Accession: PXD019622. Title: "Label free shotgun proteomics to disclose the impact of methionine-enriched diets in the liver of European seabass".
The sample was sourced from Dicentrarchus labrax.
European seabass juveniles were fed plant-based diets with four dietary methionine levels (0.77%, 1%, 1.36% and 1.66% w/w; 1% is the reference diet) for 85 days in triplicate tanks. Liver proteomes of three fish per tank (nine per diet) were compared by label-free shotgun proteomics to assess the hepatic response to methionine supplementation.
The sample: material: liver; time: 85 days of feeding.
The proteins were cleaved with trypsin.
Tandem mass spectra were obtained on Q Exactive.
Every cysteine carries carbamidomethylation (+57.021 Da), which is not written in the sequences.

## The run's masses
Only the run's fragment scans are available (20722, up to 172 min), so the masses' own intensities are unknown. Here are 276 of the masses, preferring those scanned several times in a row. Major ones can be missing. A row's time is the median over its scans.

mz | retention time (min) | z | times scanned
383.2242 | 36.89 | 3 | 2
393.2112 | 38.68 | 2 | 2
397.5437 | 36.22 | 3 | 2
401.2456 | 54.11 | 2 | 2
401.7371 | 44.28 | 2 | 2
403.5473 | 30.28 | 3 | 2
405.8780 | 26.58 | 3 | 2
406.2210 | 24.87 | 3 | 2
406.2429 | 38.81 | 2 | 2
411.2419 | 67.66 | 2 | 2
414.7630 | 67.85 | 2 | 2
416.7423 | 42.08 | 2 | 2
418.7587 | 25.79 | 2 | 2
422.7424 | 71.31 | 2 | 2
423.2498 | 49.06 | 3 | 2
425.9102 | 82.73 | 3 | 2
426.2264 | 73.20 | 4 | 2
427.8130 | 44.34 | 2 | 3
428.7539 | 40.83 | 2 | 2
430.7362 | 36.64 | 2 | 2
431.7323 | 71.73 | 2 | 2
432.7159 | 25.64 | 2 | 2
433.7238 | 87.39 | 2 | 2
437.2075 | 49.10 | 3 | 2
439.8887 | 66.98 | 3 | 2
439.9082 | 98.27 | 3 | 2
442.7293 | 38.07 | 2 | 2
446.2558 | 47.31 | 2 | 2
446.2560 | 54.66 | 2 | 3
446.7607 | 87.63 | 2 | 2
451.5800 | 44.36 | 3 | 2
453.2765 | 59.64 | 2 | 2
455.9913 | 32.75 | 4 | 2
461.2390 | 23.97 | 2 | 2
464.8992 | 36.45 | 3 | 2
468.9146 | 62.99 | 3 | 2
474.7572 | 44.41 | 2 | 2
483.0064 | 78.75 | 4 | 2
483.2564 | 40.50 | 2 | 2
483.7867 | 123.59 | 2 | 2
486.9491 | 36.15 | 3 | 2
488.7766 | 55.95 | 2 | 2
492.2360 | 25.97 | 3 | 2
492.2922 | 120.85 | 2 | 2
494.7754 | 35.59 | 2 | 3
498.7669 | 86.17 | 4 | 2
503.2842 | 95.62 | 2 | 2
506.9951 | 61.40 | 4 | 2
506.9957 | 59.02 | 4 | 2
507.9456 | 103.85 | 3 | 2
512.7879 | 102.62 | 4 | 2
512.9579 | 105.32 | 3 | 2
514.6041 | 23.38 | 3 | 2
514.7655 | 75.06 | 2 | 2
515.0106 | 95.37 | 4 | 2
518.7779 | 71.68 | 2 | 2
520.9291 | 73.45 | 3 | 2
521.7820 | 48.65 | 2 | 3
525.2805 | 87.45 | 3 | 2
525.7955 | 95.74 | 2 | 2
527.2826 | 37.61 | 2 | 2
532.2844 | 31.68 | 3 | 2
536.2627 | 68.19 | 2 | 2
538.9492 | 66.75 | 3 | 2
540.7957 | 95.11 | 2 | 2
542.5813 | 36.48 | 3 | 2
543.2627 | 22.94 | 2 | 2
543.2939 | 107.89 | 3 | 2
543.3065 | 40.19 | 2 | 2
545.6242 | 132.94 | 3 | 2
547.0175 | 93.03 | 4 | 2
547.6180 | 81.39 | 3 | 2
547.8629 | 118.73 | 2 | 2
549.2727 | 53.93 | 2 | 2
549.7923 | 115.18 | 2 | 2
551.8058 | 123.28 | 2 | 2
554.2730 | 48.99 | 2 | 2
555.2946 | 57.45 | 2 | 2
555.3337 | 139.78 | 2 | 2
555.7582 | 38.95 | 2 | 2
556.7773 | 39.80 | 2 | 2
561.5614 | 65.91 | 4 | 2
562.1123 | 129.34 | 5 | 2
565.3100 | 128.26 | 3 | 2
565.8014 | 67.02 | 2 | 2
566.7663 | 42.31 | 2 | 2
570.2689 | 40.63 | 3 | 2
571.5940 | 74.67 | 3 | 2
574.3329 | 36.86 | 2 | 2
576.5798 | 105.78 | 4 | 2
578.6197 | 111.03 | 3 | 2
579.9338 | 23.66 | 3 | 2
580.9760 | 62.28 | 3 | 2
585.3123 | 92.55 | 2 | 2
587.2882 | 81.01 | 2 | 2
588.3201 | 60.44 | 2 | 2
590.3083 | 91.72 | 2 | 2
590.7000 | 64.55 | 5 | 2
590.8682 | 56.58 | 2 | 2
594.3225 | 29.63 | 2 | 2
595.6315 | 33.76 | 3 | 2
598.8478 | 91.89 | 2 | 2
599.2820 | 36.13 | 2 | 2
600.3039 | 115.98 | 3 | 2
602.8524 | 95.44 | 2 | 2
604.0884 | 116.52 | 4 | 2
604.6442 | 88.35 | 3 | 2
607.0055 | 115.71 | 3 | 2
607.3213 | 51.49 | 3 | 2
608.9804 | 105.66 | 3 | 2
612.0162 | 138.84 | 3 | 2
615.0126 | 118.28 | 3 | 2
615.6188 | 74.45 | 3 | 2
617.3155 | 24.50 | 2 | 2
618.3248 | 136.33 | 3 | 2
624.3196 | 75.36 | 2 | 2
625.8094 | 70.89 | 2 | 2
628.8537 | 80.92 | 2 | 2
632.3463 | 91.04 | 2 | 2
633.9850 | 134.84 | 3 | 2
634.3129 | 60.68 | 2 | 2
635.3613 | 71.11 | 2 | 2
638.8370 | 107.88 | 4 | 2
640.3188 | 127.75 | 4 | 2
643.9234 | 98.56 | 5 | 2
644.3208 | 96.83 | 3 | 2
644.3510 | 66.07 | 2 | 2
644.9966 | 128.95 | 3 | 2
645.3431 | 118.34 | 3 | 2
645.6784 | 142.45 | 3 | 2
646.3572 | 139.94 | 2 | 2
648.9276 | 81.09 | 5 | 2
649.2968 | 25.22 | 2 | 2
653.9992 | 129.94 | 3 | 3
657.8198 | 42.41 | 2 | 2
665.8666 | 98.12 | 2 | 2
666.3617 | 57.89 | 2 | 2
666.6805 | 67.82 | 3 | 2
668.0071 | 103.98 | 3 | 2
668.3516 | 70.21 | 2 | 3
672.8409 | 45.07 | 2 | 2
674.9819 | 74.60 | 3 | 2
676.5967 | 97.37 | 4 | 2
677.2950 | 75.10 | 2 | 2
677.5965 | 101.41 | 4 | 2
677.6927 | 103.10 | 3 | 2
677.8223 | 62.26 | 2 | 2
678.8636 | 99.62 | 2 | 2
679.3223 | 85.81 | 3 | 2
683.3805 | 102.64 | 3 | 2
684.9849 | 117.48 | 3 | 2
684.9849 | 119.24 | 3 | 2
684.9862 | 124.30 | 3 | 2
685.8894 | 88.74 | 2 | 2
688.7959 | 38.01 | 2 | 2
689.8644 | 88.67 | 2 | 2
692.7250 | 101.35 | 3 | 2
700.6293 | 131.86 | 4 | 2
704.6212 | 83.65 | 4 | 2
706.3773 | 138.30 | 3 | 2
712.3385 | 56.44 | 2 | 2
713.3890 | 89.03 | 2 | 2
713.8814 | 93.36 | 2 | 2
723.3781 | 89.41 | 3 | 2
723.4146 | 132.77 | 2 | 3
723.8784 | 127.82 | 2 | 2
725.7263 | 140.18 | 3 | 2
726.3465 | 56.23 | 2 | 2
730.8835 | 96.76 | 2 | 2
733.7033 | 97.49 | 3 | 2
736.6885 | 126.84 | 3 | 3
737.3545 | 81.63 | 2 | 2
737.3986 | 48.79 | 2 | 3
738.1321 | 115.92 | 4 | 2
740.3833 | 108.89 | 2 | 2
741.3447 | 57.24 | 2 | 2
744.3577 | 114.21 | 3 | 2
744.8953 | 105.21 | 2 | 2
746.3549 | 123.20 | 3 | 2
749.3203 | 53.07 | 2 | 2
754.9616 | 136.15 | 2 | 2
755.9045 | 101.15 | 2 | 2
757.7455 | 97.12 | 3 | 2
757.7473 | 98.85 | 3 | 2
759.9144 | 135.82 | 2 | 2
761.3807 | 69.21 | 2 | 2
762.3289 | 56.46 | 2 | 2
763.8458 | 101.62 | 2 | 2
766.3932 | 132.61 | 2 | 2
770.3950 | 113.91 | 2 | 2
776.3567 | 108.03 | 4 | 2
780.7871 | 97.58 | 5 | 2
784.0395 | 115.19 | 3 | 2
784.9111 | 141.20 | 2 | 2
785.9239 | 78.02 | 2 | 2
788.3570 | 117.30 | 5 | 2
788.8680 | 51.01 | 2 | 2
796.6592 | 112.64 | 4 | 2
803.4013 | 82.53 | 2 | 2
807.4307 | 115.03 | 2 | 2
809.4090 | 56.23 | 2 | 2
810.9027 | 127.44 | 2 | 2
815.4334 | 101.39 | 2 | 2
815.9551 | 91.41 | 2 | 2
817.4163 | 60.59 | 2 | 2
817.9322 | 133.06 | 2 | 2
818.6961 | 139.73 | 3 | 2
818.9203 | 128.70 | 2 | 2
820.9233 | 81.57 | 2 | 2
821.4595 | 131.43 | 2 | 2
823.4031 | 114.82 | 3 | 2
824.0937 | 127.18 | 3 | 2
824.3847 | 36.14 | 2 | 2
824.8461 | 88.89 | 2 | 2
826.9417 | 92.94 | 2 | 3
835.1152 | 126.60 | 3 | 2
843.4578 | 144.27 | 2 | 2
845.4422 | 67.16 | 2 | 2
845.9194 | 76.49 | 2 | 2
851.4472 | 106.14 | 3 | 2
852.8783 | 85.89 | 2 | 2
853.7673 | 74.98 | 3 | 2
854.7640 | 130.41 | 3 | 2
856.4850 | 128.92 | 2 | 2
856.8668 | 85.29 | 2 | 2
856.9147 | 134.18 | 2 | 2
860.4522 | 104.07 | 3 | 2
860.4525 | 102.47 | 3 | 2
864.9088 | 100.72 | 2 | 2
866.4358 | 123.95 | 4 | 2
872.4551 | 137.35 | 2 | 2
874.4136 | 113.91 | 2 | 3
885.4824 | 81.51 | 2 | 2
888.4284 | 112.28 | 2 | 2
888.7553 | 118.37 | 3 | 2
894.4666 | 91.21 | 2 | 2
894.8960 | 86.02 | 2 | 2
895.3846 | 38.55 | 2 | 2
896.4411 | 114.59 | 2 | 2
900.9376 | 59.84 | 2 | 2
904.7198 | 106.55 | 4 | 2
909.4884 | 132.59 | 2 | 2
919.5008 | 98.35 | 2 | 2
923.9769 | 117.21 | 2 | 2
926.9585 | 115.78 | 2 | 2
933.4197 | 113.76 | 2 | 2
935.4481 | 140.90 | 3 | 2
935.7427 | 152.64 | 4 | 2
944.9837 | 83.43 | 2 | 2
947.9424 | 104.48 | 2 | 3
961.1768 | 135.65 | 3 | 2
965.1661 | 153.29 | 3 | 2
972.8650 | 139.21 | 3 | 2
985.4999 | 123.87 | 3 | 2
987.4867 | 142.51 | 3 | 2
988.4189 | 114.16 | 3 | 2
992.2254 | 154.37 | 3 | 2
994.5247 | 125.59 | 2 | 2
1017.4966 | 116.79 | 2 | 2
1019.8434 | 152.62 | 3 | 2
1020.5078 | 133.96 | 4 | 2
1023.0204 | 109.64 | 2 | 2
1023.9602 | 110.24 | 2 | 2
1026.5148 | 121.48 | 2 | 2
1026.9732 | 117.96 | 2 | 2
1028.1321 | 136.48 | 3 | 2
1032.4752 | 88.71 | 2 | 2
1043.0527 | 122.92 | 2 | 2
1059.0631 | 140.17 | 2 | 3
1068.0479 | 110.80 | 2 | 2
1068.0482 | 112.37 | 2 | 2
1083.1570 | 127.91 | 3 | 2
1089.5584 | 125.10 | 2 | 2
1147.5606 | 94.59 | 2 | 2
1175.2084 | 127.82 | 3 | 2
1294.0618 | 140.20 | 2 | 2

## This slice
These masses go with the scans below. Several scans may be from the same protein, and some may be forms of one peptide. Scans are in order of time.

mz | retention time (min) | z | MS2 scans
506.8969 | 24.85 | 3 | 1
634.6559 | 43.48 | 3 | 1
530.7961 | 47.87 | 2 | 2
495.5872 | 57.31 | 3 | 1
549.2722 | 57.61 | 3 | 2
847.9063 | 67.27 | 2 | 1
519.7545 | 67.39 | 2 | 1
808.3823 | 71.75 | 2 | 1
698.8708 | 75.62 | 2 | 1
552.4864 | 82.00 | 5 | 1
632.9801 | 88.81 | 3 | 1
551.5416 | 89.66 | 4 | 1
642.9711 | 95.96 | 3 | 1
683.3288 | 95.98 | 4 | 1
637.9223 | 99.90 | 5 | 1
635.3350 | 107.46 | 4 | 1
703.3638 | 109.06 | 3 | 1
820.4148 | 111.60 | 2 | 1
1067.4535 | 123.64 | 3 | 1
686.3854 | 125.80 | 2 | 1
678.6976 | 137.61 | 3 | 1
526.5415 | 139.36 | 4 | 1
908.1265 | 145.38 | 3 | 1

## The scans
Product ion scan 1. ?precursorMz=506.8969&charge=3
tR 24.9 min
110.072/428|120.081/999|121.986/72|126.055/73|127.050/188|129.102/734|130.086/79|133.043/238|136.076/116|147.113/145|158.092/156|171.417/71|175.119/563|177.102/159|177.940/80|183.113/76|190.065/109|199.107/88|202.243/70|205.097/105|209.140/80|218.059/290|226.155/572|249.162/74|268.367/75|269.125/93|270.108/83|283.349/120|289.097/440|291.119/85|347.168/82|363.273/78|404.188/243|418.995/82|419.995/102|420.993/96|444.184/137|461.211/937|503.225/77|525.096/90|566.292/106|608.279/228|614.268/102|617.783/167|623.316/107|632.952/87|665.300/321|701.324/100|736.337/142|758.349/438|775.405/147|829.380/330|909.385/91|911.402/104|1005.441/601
Explained peaks: y1 +R = 175.119, y3 +GD = 347.168, y4 +G = 404.188, y5 +G = 461.211, y6 +F = 608.279, y7 +G = 665.300, y8 +A = 736.337, y11 +PGD = 1005.441, y11^2 = 503.225, b2 +CG = 218.059, b3 +A = 289.097, b10 = 911.402, y1-NH3 = 158.092, y5-NH3 = 444.184, a1 = 133.043, a2 = 190.065, internal-GF-CO = 177.102, internal-GF = 205.097, internal-PK = 226.155, internal-PGD = 270.108, internal-PKPGDA = 566.292, immonium F = 120.081
Proposed sequence: CGAPKPGDAGFGGGDR
Reliability: almost certain
Source protein: TAF15 RNA polymerase II, TATA box binding protein (TBP)-associated factor (A0A8C4E7Q0)

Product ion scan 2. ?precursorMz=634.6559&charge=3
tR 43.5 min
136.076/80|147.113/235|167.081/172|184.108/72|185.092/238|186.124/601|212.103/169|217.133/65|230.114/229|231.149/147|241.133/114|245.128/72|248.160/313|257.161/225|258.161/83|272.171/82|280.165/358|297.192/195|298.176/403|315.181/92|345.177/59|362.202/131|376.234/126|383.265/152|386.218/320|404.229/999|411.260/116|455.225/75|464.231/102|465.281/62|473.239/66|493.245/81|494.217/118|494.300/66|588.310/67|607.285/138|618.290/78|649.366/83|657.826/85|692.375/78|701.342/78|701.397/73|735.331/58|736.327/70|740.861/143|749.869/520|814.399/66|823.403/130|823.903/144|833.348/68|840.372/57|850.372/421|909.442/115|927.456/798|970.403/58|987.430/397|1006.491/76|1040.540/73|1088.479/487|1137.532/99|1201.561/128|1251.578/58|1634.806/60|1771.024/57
Explained peaks: y1 +K = 147.113, y2 +T = 248.160, y3 +N = 362.202, y4 +M = 493.245, y5 +N = 607.285, y6 +E = 736.327, y7 +N = 850.372, y8 +H = 987.430, y8^2 = 494.217, y9 +T = 1088.479, y10 +L = 1201.561, y11^2 +L = 657.826, y12^2 +S = 701.342, y13^2 +P = 749.869, y14^2 +F = 823.403, b3 +AGK = 257.161, b4 +F = 404.229, b6 +PS = 588.310, b7 +L = 701.397, y3-NH3 = 345.177, y7-NH3 = 833.348, y8-NH3 = 970.403, y13-H2O^2 = 740.861, y14-H2O^2 = 814.399, b4-H2O = 386.218, a4 = 376.234, internal-PS-H2O = 167.081, internal-PS = 185.092, internal-GK = 186.124, internal-FP-CO = 217.133, internal-FP = 245.128, internal-PSL-H2O = 280.165, internal-PSL = 298.176, internal-PSLL = 411.260, internal-LLTH = 465.281, internal-PSLLTH = 649.366, y14^2 M+1 = 823.903
Proposed sequence: AGKFPSLLTHNENMNTK
Reliability: almost certain
Source protein: Ribosomal protein (rpl10a, A0A8C4GSZ2)

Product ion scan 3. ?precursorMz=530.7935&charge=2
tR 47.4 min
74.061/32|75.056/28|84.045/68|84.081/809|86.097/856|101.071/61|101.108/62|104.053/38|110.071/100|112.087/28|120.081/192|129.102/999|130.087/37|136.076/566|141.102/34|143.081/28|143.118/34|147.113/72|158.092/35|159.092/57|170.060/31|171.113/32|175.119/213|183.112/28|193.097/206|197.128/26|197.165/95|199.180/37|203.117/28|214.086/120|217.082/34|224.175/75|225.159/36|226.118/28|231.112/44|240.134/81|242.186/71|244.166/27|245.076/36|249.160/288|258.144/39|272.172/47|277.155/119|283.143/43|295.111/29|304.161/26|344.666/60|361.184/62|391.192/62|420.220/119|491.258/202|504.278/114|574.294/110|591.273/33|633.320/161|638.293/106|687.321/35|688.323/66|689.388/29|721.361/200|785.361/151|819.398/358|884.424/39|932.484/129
Explained peaks: y1 +R = 175.119, y2 +E = 304.161, y3 +S = 391.192, y4 +L = 504.278, y5 +E = 633.320, y6 +W = 819.398, y7 +L = 932.484, b2 +KL = 242.186, y1-NH3 = 158.092, b2-H2O = 224.175, b2-NH3 = 225.159, a1 = 101.108, immonium E-H2O = 84.045, immonium K-NH3 = 84.081, immonium L/I = 86.097, immonium R-NH3 = 112.087, immonium W = 159.092
Proposed sequence: KLWELSER
Reliability: almost certain
Source protein: Dehydrogenase/reductase (SDR family) member 13b.1 (LOC127362367, A0A8C4E8Y3)
Probable co-eluting peptide: IYFM(ox)AGTSR (2+, m/z 531.26): b2 = 277.155, y4 = 420.220, y5 = 491.258, y6 = 638.293, y7 = 785.361

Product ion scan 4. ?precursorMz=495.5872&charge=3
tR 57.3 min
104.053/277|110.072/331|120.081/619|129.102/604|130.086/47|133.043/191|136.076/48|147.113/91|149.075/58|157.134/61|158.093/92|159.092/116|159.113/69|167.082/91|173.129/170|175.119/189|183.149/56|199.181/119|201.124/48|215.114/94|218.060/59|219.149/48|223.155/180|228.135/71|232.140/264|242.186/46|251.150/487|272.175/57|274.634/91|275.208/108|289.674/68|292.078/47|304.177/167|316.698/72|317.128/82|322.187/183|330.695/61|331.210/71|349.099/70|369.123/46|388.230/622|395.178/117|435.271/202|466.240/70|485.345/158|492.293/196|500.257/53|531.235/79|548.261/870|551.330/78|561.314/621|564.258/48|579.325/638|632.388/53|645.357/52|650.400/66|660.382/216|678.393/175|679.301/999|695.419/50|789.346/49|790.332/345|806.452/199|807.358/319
Explained peaks: y1 +R = 175.119, y2 +G = 232.140, y3 +V = 331.210, y4 +G = 388.230, y5 +C = 548.261, y5^2 = 274.634, y6 +M = 679.301, y7 +Q = 807.358, b2 +HL = 251.150, b3 +A = 322.187, b4 +L = 435.271, b5 +G = 492.293, b6 +S = 579.325, b7 +V = 678.393, b8 +Q = 806.452, y1-NH3 = 158.093, y2-NH3 = 215.114, y5-NH3 = 531.235, y7-NH3 = 790.332, b3-H2O = 304.177, b6-H2O = 561.314, b7-H2O = 660.382, b7-H2O^2 = 330.695, a2 = 223.155, a6 = 551.330, a7 = 650.400, internal-CG = 218.060, internal-VQ = 228.135, internal-MC = 292.078, internal-CGV = 317.128, internal-MCG = 349.099, immonium M = 104.053, immonium H = 110.072, immonium C(cam) = 133.043
Proposed sequence: HLALGSVQMCGVGR
Reliability: almost certain
Source protein: Glycogen debranching enzyme (agla, A0A8P4GJJ5)

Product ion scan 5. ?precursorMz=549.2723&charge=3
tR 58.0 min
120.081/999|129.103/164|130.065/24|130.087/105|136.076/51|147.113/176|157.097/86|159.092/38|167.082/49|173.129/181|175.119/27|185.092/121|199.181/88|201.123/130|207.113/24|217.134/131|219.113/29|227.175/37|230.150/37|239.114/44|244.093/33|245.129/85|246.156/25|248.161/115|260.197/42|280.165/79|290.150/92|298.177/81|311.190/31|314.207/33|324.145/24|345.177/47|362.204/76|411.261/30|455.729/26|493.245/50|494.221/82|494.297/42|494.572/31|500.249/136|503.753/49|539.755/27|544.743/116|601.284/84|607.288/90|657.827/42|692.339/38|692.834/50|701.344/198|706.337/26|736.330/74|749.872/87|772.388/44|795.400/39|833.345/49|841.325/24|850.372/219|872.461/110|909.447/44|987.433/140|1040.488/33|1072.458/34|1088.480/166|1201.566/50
Relative to scan 2, the neutral mass is about 256.15 Da lighter. The peaks in common include that scan's y7, y8, y8^2, y9, y10, y11^2, y12^2 and y13^2.
Explained peaks: y1 +K = 147.113, y2 +T = 248.161, y3 +N = 362.204, y4 +M = 493.245, y5 +N = 607.288, y6 +E = 736.330, y7 +N = 850.372, y8 +H = 987.433, y8^2 = 494.221, y9 +T = 1088.480, y9^2 = 544.743, y10 +L = 1201.566, y10^2 = 601.284, y11^2 +L = 657.827, y12^2 +S = 701.344, y13^2 +P = 749.872, y13^3 = 500.249, b2 +FP = 245.129, y1-H2O = 129.103, y1-NH3 = 130.087, y2-H2O = 230.150, y3-NH3 = 345.177, y7-NH3 = 833.345, y12-H2O^2 = 692.339, y12-NH3^2 = 692.834, a2 = 217.134, internal-PS-CO = 157.097, internal-PS-H2O = 167.082, internal-SL-CO = 173.129, internal-PS = 185.092, internal-LL-CO = 199.181, internal-SL = 201.123, internal-LL = 227.175, internal-TH = 239.114, internal-NE = 244.093, internal-PSL-H2O = 280.165, internal-PSL = 298.177, internal-SLL = 314.207, internal-PSLL = 411.261, immonium F = 120.081
Proposed sequence: FPSLLTHNENMNTK
Reliability: almost certain
Source protein: Ribosomal protein (rpl10a, A0A8C4GSZ2)

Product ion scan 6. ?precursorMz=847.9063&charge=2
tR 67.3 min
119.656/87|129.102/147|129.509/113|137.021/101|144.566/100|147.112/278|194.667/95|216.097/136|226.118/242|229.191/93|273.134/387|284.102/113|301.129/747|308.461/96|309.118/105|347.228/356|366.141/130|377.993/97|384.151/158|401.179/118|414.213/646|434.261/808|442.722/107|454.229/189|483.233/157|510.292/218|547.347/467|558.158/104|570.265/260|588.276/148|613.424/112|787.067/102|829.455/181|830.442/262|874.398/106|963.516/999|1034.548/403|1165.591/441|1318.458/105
Explained peaks: y1 +K = 147.112, y3 +TV = 347.228, y4 +Y = 510.292, y8 = 963.516, y9 +A = 1034.548, y10 +M = 1165.591, b3 +GGT = 216.097, b5 +NA = 401.179, y1-H2O = 129.102, b5-NH3 = 384.151, internal-PQID = 454.229
Proposed sequence: GGTNAEMAPQIDYTVK
Reliability: almost certain
Source protein: RNA 3'-terminal phosphate cyclase (rtca, A0A8P4GJZ1)

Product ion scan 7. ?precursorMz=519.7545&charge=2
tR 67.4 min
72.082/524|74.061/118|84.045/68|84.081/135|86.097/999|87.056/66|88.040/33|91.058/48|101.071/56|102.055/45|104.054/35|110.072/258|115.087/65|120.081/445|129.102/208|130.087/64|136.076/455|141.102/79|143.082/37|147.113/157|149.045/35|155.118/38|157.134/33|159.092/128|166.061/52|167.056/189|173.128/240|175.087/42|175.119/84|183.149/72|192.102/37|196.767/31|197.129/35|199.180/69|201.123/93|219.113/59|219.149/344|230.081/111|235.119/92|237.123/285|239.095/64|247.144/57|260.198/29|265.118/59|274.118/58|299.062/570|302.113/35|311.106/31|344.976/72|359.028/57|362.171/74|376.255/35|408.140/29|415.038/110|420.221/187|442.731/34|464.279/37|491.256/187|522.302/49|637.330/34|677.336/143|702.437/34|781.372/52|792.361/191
Explained peaks: y1 +R = 175.119, y4 +GTS = 420.221, y5 +A = 491.256, y6 +W = 677.336, y7 +D = 792.361, b2 +VF = 247.144, b3 +D = 362.171, a2 = 219.149, immonium V = 72.082, immonium T = 74.061, immonium D = 88.040, immonium F = 120.081, immonium W = 159.092
Proposed sequence: VFDWAGTSR
Reliability: almost certain
Source protein: AAA+ ATPase domain-containing protein (atad3, A0A8P4FW10)

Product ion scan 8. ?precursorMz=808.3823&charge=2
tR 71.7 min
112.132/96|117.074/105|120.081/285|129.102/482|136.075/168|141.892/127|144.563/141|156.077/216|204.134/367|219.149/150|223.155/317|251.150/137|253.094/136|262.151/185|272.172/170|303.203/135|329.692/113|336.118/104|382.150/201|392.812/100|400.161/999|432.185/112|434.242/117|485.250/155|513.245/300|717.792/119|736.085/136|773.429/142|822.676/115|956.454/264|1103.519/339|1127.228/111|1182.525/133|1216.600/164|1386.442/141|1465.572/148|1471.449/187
Explained peaks: y2 +GK = 204.134, y3 +V = 303.203, y4 +M = 434.242, y9 = 956.454, y10 +F = 1103.519, y11 +I = 1216.600, b3 +FDH = 400.161, b4 +I = 513.245, b10 = 1182.525, y1-H2O = 129.102, b3-H2O = 382.150, a4 = 485.250, internal-HI-CO = 223.155, internal-HI = 251.150, internal-DH = 253.094, immonium F = 120.081, immonium Y = 136.075
Proposed sequence: FDHIFYTGNSMVGK
Reliability: highly likely
Source protein: Aldehyde dehydrogenase (aldh3a2b, A0A8C4D9G3)

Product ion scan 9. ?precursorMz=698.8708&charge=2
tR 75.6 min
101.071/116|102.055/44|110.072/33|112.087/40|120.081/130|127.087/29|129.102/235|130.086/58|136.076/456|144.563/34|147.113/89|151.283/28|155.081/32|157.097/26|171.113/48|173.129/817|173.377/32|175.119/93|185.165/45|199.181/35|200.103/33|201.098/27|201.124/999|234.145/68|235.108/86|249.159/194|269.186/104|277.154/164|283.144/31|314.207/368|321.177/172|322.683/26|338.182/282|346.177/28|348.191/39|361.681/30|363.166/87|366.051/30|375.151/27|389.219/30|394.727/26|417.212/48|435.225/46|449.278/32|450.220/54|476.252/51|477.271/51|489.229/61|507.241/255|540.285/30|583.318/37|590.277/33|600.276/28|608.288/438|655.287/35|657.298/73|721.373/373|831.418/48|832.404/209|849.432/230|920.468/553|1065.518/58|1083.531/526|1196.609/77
Explained peaks: y1 +K = 147.113, y2 +S = 234.145, y3 +S = 321.177, y4 +E = 450.220, y5 +G = 507.241, y6 +T = 608.288, y7 +L = 721.373, y8 +Q = 849.432, y9 +A = 920.468, y10 +Y = 1083.531, y11 +I = 1196.609, b2 +SL = 201.124, b3 +I = 314.207, b4 +Y = 477.271, y1-H2O = 129.102, y1-NH3 = 130.086, y5-H2O = 489.229, y6-H2O = 590.277, y8-H2O = 831.418, y8-NH3 = 832.404, y10-H2O = 1065.518, a2 = 173.129, a4 = 449.278, internal-AQ = 200.103, internal-YA = 235.108, internal-IY-CO = 249.159, internal-IY = 277.154, internal-IYA = 348.191, internal-YAQ = 363.166, internal-TGES = 375.151, internal-IYAQ = 476.252, immonium Q = 101.071, immonium E = 102.055, immonium Y = 136.076
Proposed sequence: SLIYAQLTGESSK
Reliability: almost certain
Source protein: von Willebrand factor A domain-containing protein 5A (A0A8P4KH76)

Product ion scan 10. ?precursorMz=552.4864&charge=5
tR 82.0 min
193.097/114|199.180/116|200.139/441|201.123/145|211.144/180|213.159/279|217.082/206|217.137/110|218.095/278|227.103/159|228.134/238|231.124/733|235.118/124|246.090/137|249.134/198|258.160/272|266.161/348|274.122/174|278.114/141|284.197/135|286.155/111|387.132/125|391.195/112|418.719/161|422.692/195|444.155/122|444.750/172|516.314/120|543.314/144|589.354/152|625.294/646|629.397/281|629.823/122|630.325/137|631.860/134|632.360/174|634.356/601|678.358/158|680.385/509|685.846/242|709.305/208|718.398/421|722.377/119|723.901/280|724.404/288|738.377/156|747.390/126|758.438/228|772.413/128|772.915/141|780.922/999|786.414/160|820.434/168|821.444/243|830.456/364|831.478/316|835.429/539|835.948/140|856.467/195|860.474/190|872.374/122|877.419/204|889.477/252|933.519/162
Explained peaks: y7 = 856.467, y10^2 +HLR = 631.860, y11^2 +P = 680.385, y12^2 +S = 723.901, y13^2 +N = 780.922, y14^2 +V = 830.456, b2 +KH = 266.161, b6 = 709.305, b7 +Y = 872.374, y13-NH3^2 = 772.413, y14-H2O^2 = 821.444, b2-NH3 = 249.134, internal-PEC = 387.132, internal-YNL = 391.195, internal-PECG = 444.155, y10^2 M+1 = 632.360, y12^2 M+1 = 724.404, y13-NH3^2 M+1 = 772.915
Proposed sequence: KHPECGYNLVNSPHLRPAWVLDR
Reliability: highly likely
Source protein: Glycogen debranching enzyme (agla, A0A8P4GJJ5)

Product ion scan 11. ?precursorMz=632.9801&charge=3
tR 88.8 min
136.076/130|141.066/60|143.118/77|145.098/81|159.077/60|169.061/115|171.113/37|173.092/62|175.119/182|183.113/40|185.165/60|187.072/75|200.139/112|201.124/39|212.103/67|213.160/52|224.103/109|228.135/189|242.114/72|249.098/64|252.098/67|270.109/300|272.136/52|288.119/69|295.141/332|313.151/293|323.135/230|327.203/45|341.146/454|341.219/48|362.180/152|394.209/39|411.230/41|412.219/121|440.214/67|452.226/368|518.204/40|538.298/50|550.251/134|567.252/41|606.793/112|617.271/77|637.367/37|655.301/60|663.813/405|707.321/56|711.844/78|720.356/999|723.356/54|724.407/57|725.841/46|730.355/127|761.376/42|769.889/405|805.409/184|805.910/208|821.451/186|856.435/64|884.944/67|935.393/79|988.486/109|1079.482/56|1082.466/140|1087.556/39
Explained peaks: y1 +R = 175.119, y3 +YN = 452.226, y4 +D = 567.252, y5 +R = 723.356, y5^2 = 362.180, y8^2 +FND = 550.251, y9^2 +I = 606.793, y10^2 +N = 663.813, y11^2 +L = 720.356, y12^2 +V = 769.889, y13^2 +A = 805.409, b2 +EG = 187.072, b3 +T = 288.119, y2-NH3 = 272.136, y7-NH3 = 935.393, y8-NH3 = 1082.466, y10-NH3^2 = 655.301, y11-NH3^2 = 711.844, y12-NH3^2 = 761.376, b2-H2O = 169.061, b3-H2O = 270.109, b4-H2O = 341.146, b5-H2O = 440.214, a2 = 159.077, internal-AV-CO = 143.118, internal-TA-CO = 145.098, internal-AV = 171.113, internal-TA = 173.092, internal-VL-CO = 185.165, internal-LN-CO = 200.139, internal-VL = 213.160, internal-LN = 228.135, internal-VLN = 327.203, internal-LNI = 341.219, immonium Y = 136.076, y13^2 M+1 = 805.910
Proposed sequence: EGTAVLNIFNDRDYNR
Reliability: almost certain
Source protein: Formiminotransferase cyclodeaminase N-terminal like 1 (ftcdnl1, A0A8C4GWY9)

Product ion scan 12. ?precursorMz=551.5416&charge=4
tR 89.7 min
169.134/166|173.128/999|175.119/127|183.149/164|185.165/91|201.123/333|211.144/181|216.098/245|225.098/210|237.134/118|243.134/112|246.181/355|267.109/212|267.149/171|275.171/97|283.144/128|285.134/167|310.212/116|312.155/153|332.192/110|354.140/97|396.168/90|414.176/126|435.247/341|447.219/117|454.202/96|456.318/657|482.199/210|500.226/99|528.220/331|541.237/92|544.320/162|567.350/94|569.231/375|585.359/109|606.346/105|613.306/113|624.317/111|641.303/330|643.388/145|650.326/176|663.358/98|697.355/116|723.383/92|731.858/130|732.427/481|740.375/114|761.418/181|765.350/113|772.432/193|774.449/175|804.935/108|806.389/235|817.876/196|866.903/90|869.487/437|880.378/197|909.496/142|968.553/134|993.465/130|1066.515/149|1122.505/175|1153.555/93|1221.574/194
Explained peaks: y2 +VK = 246.181, y4 +PL = 456.318, y5 +E = 585.359, y6 +F = 732.427, y7 +H = 869.487, y7^2 = 435.247, y8 +V = 968.553, y11^2 +DLE = 663.358, y13^2 +PV = 761.418, y14^2 +S = 804.935, y18^3 = 697.355, b2 +IS = 201.123, b9 = 993.465, y5-H2O = 567.350, b3-NH3 = 312.155, a2 = 173.128, internal-PLV = 310.212, internal-EHS = 354.140, internal-HFE-H2O = 396.168, internal-HFE = 414.176, internal-SQEH = 482.199
Proposed sequence: ISQEHSPVDLEVHFEPLVK
Reliability: almost certain
Source protein: Protein phosphatase 2, regulatory subunit A, beta b (A0A8P4GND2)

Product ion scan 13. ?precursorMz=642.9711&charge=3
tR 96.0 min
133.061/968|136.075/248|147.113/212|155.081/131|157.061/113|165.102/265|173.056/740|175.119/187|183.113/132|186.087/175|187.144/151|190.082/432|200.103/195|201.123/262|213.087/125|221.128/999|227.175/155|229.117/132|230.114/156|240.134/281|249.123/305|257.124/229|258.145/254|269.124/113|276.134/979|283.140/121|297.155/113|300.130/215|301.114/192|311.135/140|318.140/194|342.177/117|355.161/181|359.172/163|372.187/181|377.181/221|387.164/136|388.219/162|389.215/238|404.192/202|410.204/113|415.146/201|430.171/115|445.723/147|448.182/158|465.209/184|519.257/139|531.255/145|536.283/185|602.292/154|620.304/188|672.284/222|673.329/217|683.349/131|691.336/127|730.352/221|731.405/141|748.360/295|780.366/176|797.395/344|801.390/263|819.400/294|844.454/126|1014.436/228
Explained peaks: y1 +N = 133.061, y2 +G = 190.082, y3 +Q = 318.140, y4 +F = 465.209, b2 +TF = 249.123, b3 +Q = 377.181, b6 +TAA = 620.304, b7 +A = 691.336, b8 +G = 748.360, b9 +A = 819.400, y2-NH3 = 173.056, y3-H2O = 300.130, y3-NH3 = 301.114, y4-NH3 = 448.182, b3-H2O = 359.172, b5-H2O = 531.255, b6-H2O = 602.292, b7-H2O = 673.329, b8-H2O = 730.352, b9-H2O = 801.390, a2 = 221.128, internal-QG = 186.087, internal-AQ = 200.103, internal-QT = 230.114, internal-AQG = 257.124, internal-FQ = 276.134, internal-QTAA = 372.187, internal-QGAF = 404.192
Proposed sequence: TFQTAAAGAASSAAQGAFQGN
Reliability: almost certain
Source protein: Secretory carrier-associated membrane protein (scamp2, A0A8P4KCK7)
Probable co-eluting peptide: KEPSDDLNDLNFFNQK (3+, m/z 641.97): y1 = 147.113, b2 = 258.145, y3 = 389.215, y4 = 536.283, b6 = 672.284, y5 = 683.349, y6 = 797.395, b9 = 1014.436

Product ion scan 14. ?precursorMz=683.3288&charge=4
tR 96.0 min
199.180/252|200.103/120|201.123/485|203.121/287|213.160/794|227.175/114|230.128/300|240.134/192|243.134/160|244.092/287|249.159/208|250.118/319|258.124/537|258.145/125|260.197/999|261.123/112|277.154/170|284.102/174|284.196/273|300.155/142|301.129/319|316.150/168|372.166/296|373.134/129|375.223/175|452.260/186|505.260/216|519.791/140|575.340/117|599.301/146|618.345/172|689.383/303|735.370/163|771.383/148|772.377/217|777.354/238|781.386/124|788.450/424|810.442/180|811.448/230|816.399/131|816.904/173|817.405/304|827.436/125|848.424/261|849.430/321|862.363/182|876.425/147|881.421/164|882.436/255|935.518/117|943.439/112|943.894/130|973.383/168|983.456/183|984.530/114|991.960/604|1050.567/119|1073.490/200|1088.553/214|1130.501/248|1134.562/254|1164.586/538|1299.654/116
Explained peaks: y2 +LK = 260.197, y3 +D = 375.223, y5 +SL = 575.340, y6 +C = 735.370, y7 +F = 882.436, y16^2 = 943.439, y17^2 +P = 991.960, y18^2 +Y = 1073.490, b2 +VL = 213.160, b3 +A = 284.196, internal-SLD = 316.150, internal-AWN = 372.166
Proposed sequence: VLAWNYPTGREDDSDKFCSLDLK picked at isotope +1
Reliability: almost certain
Source protein: Glycogen debranching enzyme (agla, A0A8P4GJJ5)

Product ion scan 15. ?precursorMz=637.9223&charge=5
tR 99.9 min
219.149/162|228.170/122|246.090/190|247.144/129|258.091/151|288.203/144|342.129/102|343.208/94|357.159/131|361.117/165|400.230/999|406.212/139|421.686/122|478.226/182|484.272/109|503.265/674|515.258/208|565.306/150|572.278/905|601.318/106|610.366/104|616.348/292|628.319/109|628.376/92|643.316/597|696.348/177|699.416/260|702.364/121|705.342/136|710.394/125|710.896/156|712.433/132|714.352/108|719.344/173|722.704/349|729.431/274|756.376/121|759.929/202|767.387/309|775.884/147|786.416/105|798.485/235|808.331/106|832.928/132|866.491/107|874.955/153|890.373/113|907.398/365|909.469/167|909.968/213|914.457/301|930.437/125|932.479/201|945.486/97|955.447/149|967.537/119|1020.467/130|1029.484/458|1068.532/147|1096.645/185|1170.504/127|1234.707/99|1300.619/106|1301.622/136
Explained peaks: y3 +CVK = 406.212, y4 +P = 503.265, y5 +L = 616.348, y6 +I = 729.431, y7 +H = 866.491, y8 +T = 967.537, y8^2 = 484.272, y18^3 = 722.704, b2 +VK = 228.170, b7 = 907.398, b7-NH3 = 890.373, internal-PED = 342.129, internal-PCV = 357.159
Proposed sequence: VKEFCENLPEDSREQIIMTHILPCVK
Reliability: highly likely
Source protein: Protein phosphatase 2, regulatory subunit A, beta b (A0A8P4GND2)
Probable co-eluting peptide: NMDFAMNLYR (2+, m/z 637.79): b2 = 246.090, b3 = 361.117, y4 = 565.306, y5 = 696.348, y6 = 767.387, y7 = 914.457, y8 = 1029.484

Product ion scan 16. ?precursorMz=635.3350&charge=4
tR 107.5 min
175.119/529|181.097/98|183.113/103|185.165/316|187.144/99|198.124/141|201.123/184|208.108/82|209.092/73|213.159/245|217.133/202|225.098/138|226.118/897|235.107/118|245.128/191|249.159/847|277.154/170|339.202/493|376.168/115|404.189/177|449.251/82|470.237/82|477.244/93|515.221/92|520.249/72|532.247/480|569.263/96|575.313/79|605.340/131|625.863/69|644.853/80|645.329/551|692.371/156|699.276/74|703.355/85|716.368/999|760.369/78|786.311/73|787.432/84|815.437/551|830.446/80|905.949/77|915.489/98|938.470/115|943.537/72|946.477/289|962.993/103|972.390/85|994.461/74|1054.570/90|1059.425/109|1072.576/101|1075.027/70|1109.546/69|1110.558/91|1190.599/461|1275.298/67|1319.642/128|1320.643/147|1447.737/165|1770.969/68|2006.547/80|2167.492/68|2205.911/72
Explained peaks: y1 +R = 175.119, y3 +ND = 404.189, y4 +Q = 532.247, y5 +L = 645.329, y6 +A = 716.368, y7 +V = 815.437, y8 +M = 946.477, y10 +PF = 1190.599, y11 +E = 1319.642, y12 +K = 1447.737, b2 +IY = 277.154, y4-NH3 = 515.221, a2 = 249.159, internal-PQ-CO = 198.124, internal-PF-CO = 217.133, internal-PQ = 226.118, internal-PF = 245.128, internal-PQL = 339.202, internal-PFM = 376.168, internal-LPEH = 477.244, internal-PEHLK = 605.340, y11 M+1 = 1320.643
Proposed sequence: IYPQLPEHLKEPFMVALQNDR
Reliability: almost certain
Source protein: Squalene monooxygenase (sqlea, A0A8C4FAI9)

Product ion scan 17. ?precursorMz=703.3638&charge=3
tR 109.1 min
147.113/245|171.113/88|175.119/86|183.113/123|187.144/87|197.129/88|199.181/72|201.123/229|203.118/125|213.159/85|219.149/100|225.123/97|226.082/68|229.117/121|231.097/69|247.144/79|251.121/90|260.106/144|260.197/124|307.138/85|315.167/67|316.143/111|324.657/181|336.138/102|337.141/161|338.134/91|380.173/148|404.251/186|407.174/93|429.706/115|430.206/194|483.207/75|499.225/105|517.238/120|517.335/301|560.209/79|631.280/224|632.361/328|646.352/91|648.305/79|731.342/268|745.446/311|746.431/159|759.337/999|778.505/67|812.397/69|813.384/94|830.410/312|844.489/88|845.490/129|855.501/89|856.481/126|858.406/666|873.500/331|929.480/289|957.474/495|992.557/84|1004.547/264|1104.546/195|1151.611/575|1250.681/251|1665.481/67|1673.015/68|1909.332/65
Explained peaks: y1 +K = 147.113, y2 +L = 260.197, y4 +GS = 404.251, y5 +L = 517.335, y6 +D = 632.361, y7 +L = 745.446, y8 +Q = 873.500, y9 +M = 1004.547, y10 +F = 1151.611, y11 +V = 1250.681, b4 = 430.206, b5 +S = 517.238, b6 +N = 631.280, b6^2 = 316.143, b7 +Q = 759.337, b7^2 = 380.173, b8 +V = 858.406, b8^2 = 429.706, b9 +V = 957.474, b10 +F = 1104.546, y8-H2O = 855.501, y8-NH3 = 856.481, b5-H2O = 499.225, b6-H2O^2 = 307.138, a7 = 731.342, a8 = 830.410, a9 = 929.480, internal-LG = 171.113, internal-SL-H2O = 183.113, internal-SL = 201.123, internal-VF-CO = 219.149, internal-LD = 229.117, internal-VF = 247.144, internal-MQ = 260.106, internal-FMQ = 407.174
Proposed sequence: RESGSNQVVFMQLDLGSLK
Reliability: almost certain
Source protein: Dehydrogenase/reductase (SDR family) member 13b.1 (LOC127362367, A0A8C4E8Y3)

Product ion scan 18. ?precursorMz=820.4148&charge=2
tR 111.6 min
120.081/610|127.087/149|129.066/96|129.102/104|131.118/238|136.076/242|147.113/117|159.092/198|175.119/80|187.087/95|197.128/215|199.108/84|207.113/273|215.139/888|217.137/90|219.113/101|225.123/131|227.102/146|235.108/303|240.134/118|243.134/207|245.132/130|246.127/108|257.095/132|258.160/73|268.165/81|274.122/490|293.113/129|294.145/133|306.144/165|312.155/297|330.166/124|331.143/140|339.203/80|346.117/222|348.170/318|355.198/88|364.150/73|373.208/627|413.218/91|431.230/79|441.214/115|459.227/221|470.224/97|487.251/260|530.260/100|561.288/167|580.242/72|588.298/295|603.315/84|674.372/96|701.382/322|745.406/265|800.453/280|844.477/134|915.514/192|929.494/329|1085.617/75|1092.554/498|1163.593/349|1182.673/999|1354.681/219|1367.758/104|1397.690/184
Explained peaks: y1 +K = 147.113, y3 +PE = 373.208, y4 +N = 487.251, y5 +T = 588.298, y6 +L = 701.382, y7 +V = 800.453, y8 +E = 929.494, y9 +Y = 1092.554, y10 +A = 1163.593, y12 +SF = 1397.690, b2 +EI = 243.134, b3 +S = 330.166, y1-H2O = 129.102, y3-H2O = 355.198, y4-NH3 = 470.224, b2-H2O = 225.123, b3-H2O = 312.155, b4-H2O = 459.227, b5-H2O = 530.260, a2 = 215.139, internal-PE-CO = 199.108, internal-SF-CO = 207.113, internal-FA = 219.113, internal-PE = 227.102, internal-SF = 235.108, internal-YE = 293.113, internal-SFA = 306.144, internal-AYE = 364.150, immonium F = 120.081, immonium Y = 136.076
Proposed sequence: EISFAYEVLTNPEK
Reliability: almost certain
Source protein: DnaJ homolog subfamily A member 2 (dnaja2b, A0A8C4IER4)

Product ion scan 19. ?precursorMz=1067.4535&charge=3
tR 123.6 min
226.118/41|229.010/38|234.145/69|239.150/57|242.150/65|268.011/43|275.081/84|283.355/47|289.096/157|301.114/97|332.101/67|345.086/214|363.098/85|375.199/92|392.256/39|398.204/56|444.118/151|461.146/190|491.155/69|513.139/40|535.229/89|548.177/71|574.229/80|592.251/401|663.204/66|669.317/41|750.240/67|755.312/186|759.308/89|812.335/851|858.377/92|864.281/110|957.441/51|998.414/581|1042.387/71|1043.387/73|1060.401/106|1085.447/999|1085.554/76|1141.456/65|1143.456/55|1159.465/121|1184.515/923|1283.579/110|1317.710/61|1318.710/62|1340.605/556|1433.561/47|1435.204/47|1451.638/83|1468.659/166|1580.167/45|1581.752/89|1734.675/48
Explained peaks: y3 +AER = 375.199, y4 +C = 535.229, y5 +G = 592.251, y6 +Y = 755.312, y7 +G = 812.335, y8 +W = 998.414, y9 +S = 1085.447, y10 +V = 1184.515, y11 +V = 1283.579, y12 +G = 1340.605, y13 +Q = 1468.659, y14 +L = 1581.752, b3 +DSC = 363.098, b4 +Q = 491.155, b5 +G = 548.177, b6 +D = 663.204, b7 +S = 750.240, b9 +GG = 864.281, b11 +PV = 1060.401, b12 +V = 1159.465, y13-NH3 = 1451.638, b3-H2O = 345.086, b11-H2O = 1042.387, b12-H2O = 1141.456, internal-LQ = 242.150, internal-CN = 275.081, internal-CQ = 289.096, internal-QGD = 301.114, internal-CNG = 332.101, internal-CQGD = 461.146, b11-H2O M+1 = 1043.387
Proposed sequence: DSCQGDSGGPVVCNGELQGVVSWGYGCAER
Reliability: almost certain
Source protein: trypsin (A0A8P4K5A2)

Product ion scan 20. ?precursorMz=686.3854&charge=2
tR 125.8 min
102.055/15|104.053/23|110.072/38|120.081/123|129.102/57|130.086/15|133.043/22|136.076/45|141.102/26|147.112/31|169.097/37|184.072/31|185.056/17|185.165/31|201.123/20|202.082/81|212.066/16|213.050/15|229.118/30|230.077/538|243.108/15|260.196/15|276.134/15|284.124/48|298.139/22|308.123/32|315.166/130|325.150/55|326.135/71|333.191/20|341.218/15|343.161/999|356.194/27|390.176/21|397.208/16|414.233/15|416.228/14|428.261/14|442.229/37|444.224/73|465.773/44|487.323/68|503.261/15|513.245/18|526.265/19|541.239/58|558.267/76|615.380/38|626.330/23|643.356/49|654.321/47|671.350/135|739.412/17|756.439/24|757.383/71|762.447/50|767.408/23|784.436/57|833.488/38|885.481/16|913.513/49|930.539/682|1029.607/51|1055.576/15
Explained peaks: y1 +K = 147.112, y2 +L = 260.196, y4 +NL = 487.323, y5 +Q = 615.380, y6 +F = 762.447, y7 +A = 833.488, y8 +P = 930.539, y8^2 = 465.773, y9 +V = 1029.607, b2 +ND = 230.077, b3 +L = 343.161, b4 +V = 442.229, b7 +PAF = 757.383, y1-H2O = 129.102, y1-NH3 = 130.086, y8-NH3 = 913.513, b2-H2O = 212.066, b2-NH3 = 213.050, b3-H2O = 325.150, b3-NH3 = 326.135, a2 = 202.082, a3 = 315.166, a4 = 414.233, internal-PA-CO = 141.102, internal-PA = 169.097, internal-DL-CO = 201.123, internal-DL = 229.118, internal-QN = 243.108, internal-FQ = 276.134, internal-NLL = 341.218, internal-QNL = 356.194, internal-FQN = 390.176, internal-PAFQ = 444.224, internal-FQNL = 503.261, internal-PAFQN = 558.267, internal-PAFQNL = 671.350, immonium F = 120.081
Proposed sequence: NDLVPAFQNLLK
Reliability: almost certain
Source protein: Protein phosphatase 2, regulatory subunit A, beta b (A0A8P4GND2)

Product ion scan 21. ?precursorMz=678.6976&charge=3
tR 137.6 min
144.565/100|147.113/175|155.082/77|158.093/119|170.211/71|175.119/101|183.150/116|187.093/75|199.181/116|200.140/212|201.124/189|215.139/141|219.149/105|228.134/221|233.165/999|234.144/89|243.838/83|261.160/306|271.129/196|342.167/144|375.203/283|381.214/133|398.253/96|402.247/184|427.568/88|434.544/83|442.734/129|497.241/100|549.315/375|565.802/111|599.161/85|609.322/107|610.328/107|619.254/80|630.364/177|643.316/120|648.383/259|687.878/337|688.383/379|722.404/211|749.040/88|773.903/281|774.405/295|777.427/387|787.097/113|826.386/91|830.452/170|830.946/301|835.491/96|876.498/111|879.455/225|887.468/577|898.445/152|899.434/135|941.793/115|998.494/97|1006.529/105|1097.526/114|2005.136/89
Explained peaks: y1 +R = 175.119, y4 +VAG = 402.247, y5 +F = 549.315, y6 +V = 648.383, y7 +E = 777.427, y8 +V = 876.498, y11^2 +RNI = 630.364, y12^2 +D = 687.878, y14^2 +GD = 773.903, y15^2 +L = 830.452, y16^2 +N = 887.468, b2 +FL = 261.160, b3 +N = 375.203, y1-NH3 = 158.093, b6-NH3 = 643.316, a2 = 233.165, internal-LN-CO = 200.140, internal-LN = 228.134, y12^2 M+1 = 688.383, y14^2 M+1 = 774.405, y15^2 M+1 = 830.946
Proposed sequence: FLNLGDDRNIVEVFVAGR
Reliability: almost certain
Source protein: Guanine deaminase (gda, A0A8P4KJT6)

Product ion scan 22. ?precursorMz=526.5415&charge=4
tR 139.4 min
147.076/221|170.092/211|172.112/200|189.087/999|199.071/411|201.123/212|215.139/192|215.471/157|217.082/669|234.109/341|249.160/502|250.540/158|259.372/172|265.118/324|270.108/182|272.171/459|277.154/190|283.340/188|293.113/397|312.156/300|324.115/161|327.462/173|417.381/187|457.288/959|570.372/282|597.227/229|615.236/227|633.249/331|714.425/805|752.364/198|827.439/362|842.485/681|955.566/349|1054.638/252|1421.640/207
Explained peaks: y2 +PR = 272.171, y4 +GK = 457.288, y5 +L = 570.372, y7 +GS = 714.425, y8 +Q = 842.485, y9 +L = 955.566, y10 +V = 1054.638, b2 +DT = 217.082, b2-H2O = 199.071, b3-H2O = 312.156, a2 = 189.087, internal-SL = 201.123, internal-TL = 215.139, internal-LY-CO = 249.160, internal-YE-CO = 265.118, internal-LY = 277.154, internal-YE = 293.113
Proposed sequence: DTLYEAVKEVLQGSLGKPR
Reliability: highly likely
Source protein: Ribosomal protein (rpl10a, A0A8C4GSZ2)

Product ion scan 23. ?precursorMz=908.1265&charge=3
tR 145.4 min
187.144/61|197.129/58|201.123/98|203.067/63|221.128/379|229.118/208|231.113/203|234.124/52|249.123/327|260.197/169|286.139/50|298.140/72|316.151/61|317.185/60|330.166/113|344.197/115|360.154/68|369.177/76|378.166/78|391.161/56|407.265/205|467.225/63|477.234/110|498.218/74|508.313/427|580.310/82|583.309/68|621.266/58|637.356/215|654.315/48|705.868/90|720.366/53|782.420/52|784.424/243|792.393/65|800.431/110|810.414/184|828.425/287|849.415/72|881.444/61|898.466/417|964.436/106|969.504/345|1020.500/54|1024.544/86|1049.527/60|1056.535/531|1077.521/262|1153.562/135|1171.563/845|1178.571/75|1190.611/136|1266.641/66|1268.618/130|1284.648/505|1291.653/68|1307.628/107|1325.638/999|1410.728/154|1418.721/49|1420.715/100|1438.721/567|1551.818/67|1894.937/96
Explained peaks: y2 +LK = 260.197, y3 +F = 407.265, y4 +T = 508.313, y5 +E = 637.356, y6 +F = 784.424, y7 +N = 898.466, y8 +A = 969.504, y9 +S = 1056.535, y10 +D = 1171.563, y11 +L = 1284.648, y17 = 1894.937, b2 +FT = 249.123, b4 +LD = 477.234, b7 +LTH = 828.425, b9 +PV = 1024.544, b11 +ED = 1268.618, b12 +G = 1325.638, b13 +I = 1438.721, b14 +L = 1551.818, y7-NH3 = 881.444, y10-H2O = 1153.562, y11-H2O = 1266.641, b2-H2O = 231.113, b3-H2O = 344.197, b7-H2O = 810.414, b12-H2O = 1307.628, b12-H2O^2 = 654.315, b13-H2O = 1420.715, a2 = 221.128, a7 = 800.431, a13 = 1410.728, internal-PV = 197.129, internal-LD-CO = 201.123, internal-DS = 203.067, internal-LD = 229.118, internal-DGI = 286.139, internal-LDS-H2O = 298.140, internal-LDS = 316.151, internal-TLD = 330.166, internal-FET-H2O = 360.154, internal-FET = 378.166, internal-NFE = 391.161, internal-DLTH = 467.225, internal-PVEDG = 498.218
Proposed sequence: FTLDLTHPVEDGILDSANFETFLK
Reliability: almost certain
Source protein: Large ribosomal subunit protein eL22 (A0A8P4K6W4)

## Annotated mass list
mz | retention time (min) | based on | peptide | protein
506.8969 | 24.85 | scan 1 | CGAPKPGDAGFGGGDR | TAF15 RNA polymerase II, TATA box binding protein (TBP)-associated factor (A0A8C4E7Q0)
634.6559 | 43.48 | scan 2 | AGKFPSLLTHNENMNTK | rpl10a
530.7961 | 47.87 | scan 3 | KLWELSER | Dehydrogenase/reductase (SDR family) member 13b.1 (A0A8C4E8Y3)
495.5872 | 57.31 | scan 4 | HLALGSVQMCGVGR | agla
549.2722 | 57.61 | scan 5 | FPSLLTHNENMNTK | rpl10a
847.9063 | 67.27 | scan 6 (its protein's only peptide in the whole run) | GGTNAEMAPQIDYTVK | rtca (rests on one peptide)
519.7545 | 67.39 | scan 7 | VFDWAGTSR | atad3
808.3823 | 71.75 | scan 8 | FDHIFYTGNSMVGK | aldh3a2b
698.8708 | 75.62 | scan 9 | SLIYAQLTGESSK | von Willebrand factor A domain-containing protein 5A (A0A8P4KH76)
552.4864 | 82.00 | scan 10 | KHPECGYNLVNSPHLRPAWVLDR | agla
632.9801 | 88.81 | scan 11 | EGTAVLNIFNDRDYNR | ftcdnl1
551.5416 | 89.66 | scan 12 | ISQEHSPVDLEVHFEPLVK | Protein phosphatase 2, regulatory subunit A, beta b (A0A8P4GND2)
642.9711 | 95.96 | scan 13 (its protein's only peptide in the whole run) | TFQTAAAGAASSAAQGAFQGN | scamp2 (rests on one peptide)
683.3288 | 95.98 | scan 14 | VLAWNYPTGREDDSDKFCSLDLK picked at isotope +1 | agla
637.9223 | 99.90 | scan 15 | VKEFCENLPEDSREQIIMTHILPCVK | Protein phosphatase 2, regulatory subunit A, beta b (A0A8P4GND2)
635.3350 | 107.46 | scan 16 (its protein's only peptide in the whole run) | IYPQLPEHLKEPFMVALQNDR | sqlea (rests on one peptide)
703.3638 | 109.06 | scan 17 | RESGSNQVVFMQLDLGSLK | Dehydrogenase/reductase (SDR family) member 13b.1 (A0A8C4E8Y3)
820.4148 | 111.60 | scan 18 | EISFAYEVLTNPEK | dnaja2b
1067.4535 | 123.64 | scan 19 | DSCQGDSGGPVVCNGELQGVVSWGYGCAER | trypsin (A0A8P4K5A2)
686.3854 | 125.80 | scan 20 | NDLVPAFQNLLK | Protein phosphatase 2, regulatory subunit A, beta b (A0A8P4GND2)
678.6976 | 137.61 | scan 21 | FLNLGDDRNIVEVFVAGR | gda
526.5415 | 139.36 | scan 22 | DTLYEAVKEVLQGSLGKPR | rpl10a
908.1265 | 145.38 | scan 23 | FTLDLTHPVEDGILDSANFETFLK | Large ribosomal subunit protein eL22 (A0A8P4K6W4)

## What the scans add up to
- Scans 2, 5 and 22: 3 peptides of Ribosomal protein (rpl10a, A0A8C4GSZ2). These scans cover residues 7-25 and 130-146 of its 216 residues.
- Scans 3 and 17: 2 peptides of Dehydrogenase/reductase (SDR family) member 13b.1 (LOC127362367, A0A8C4E8Y3). These scans cover residues 82-100 and 306-313 of its 318 residues.
- Scans 4, 10 and 14: 3 peptides of Glycogen debranching enzyme (agla, A0A8P4GJJ5). These scans cover residues 66-88, 233-255 and 1043-1056 of its 1534 residues.
- Scans 12, 15 and 20: 3 peptides of Protein phosphatase 2, regulatory subunit A, beta b (A0A8P4GND2). These scans cover residues 171-189, 337-348 and 362-387 of its 645 residues.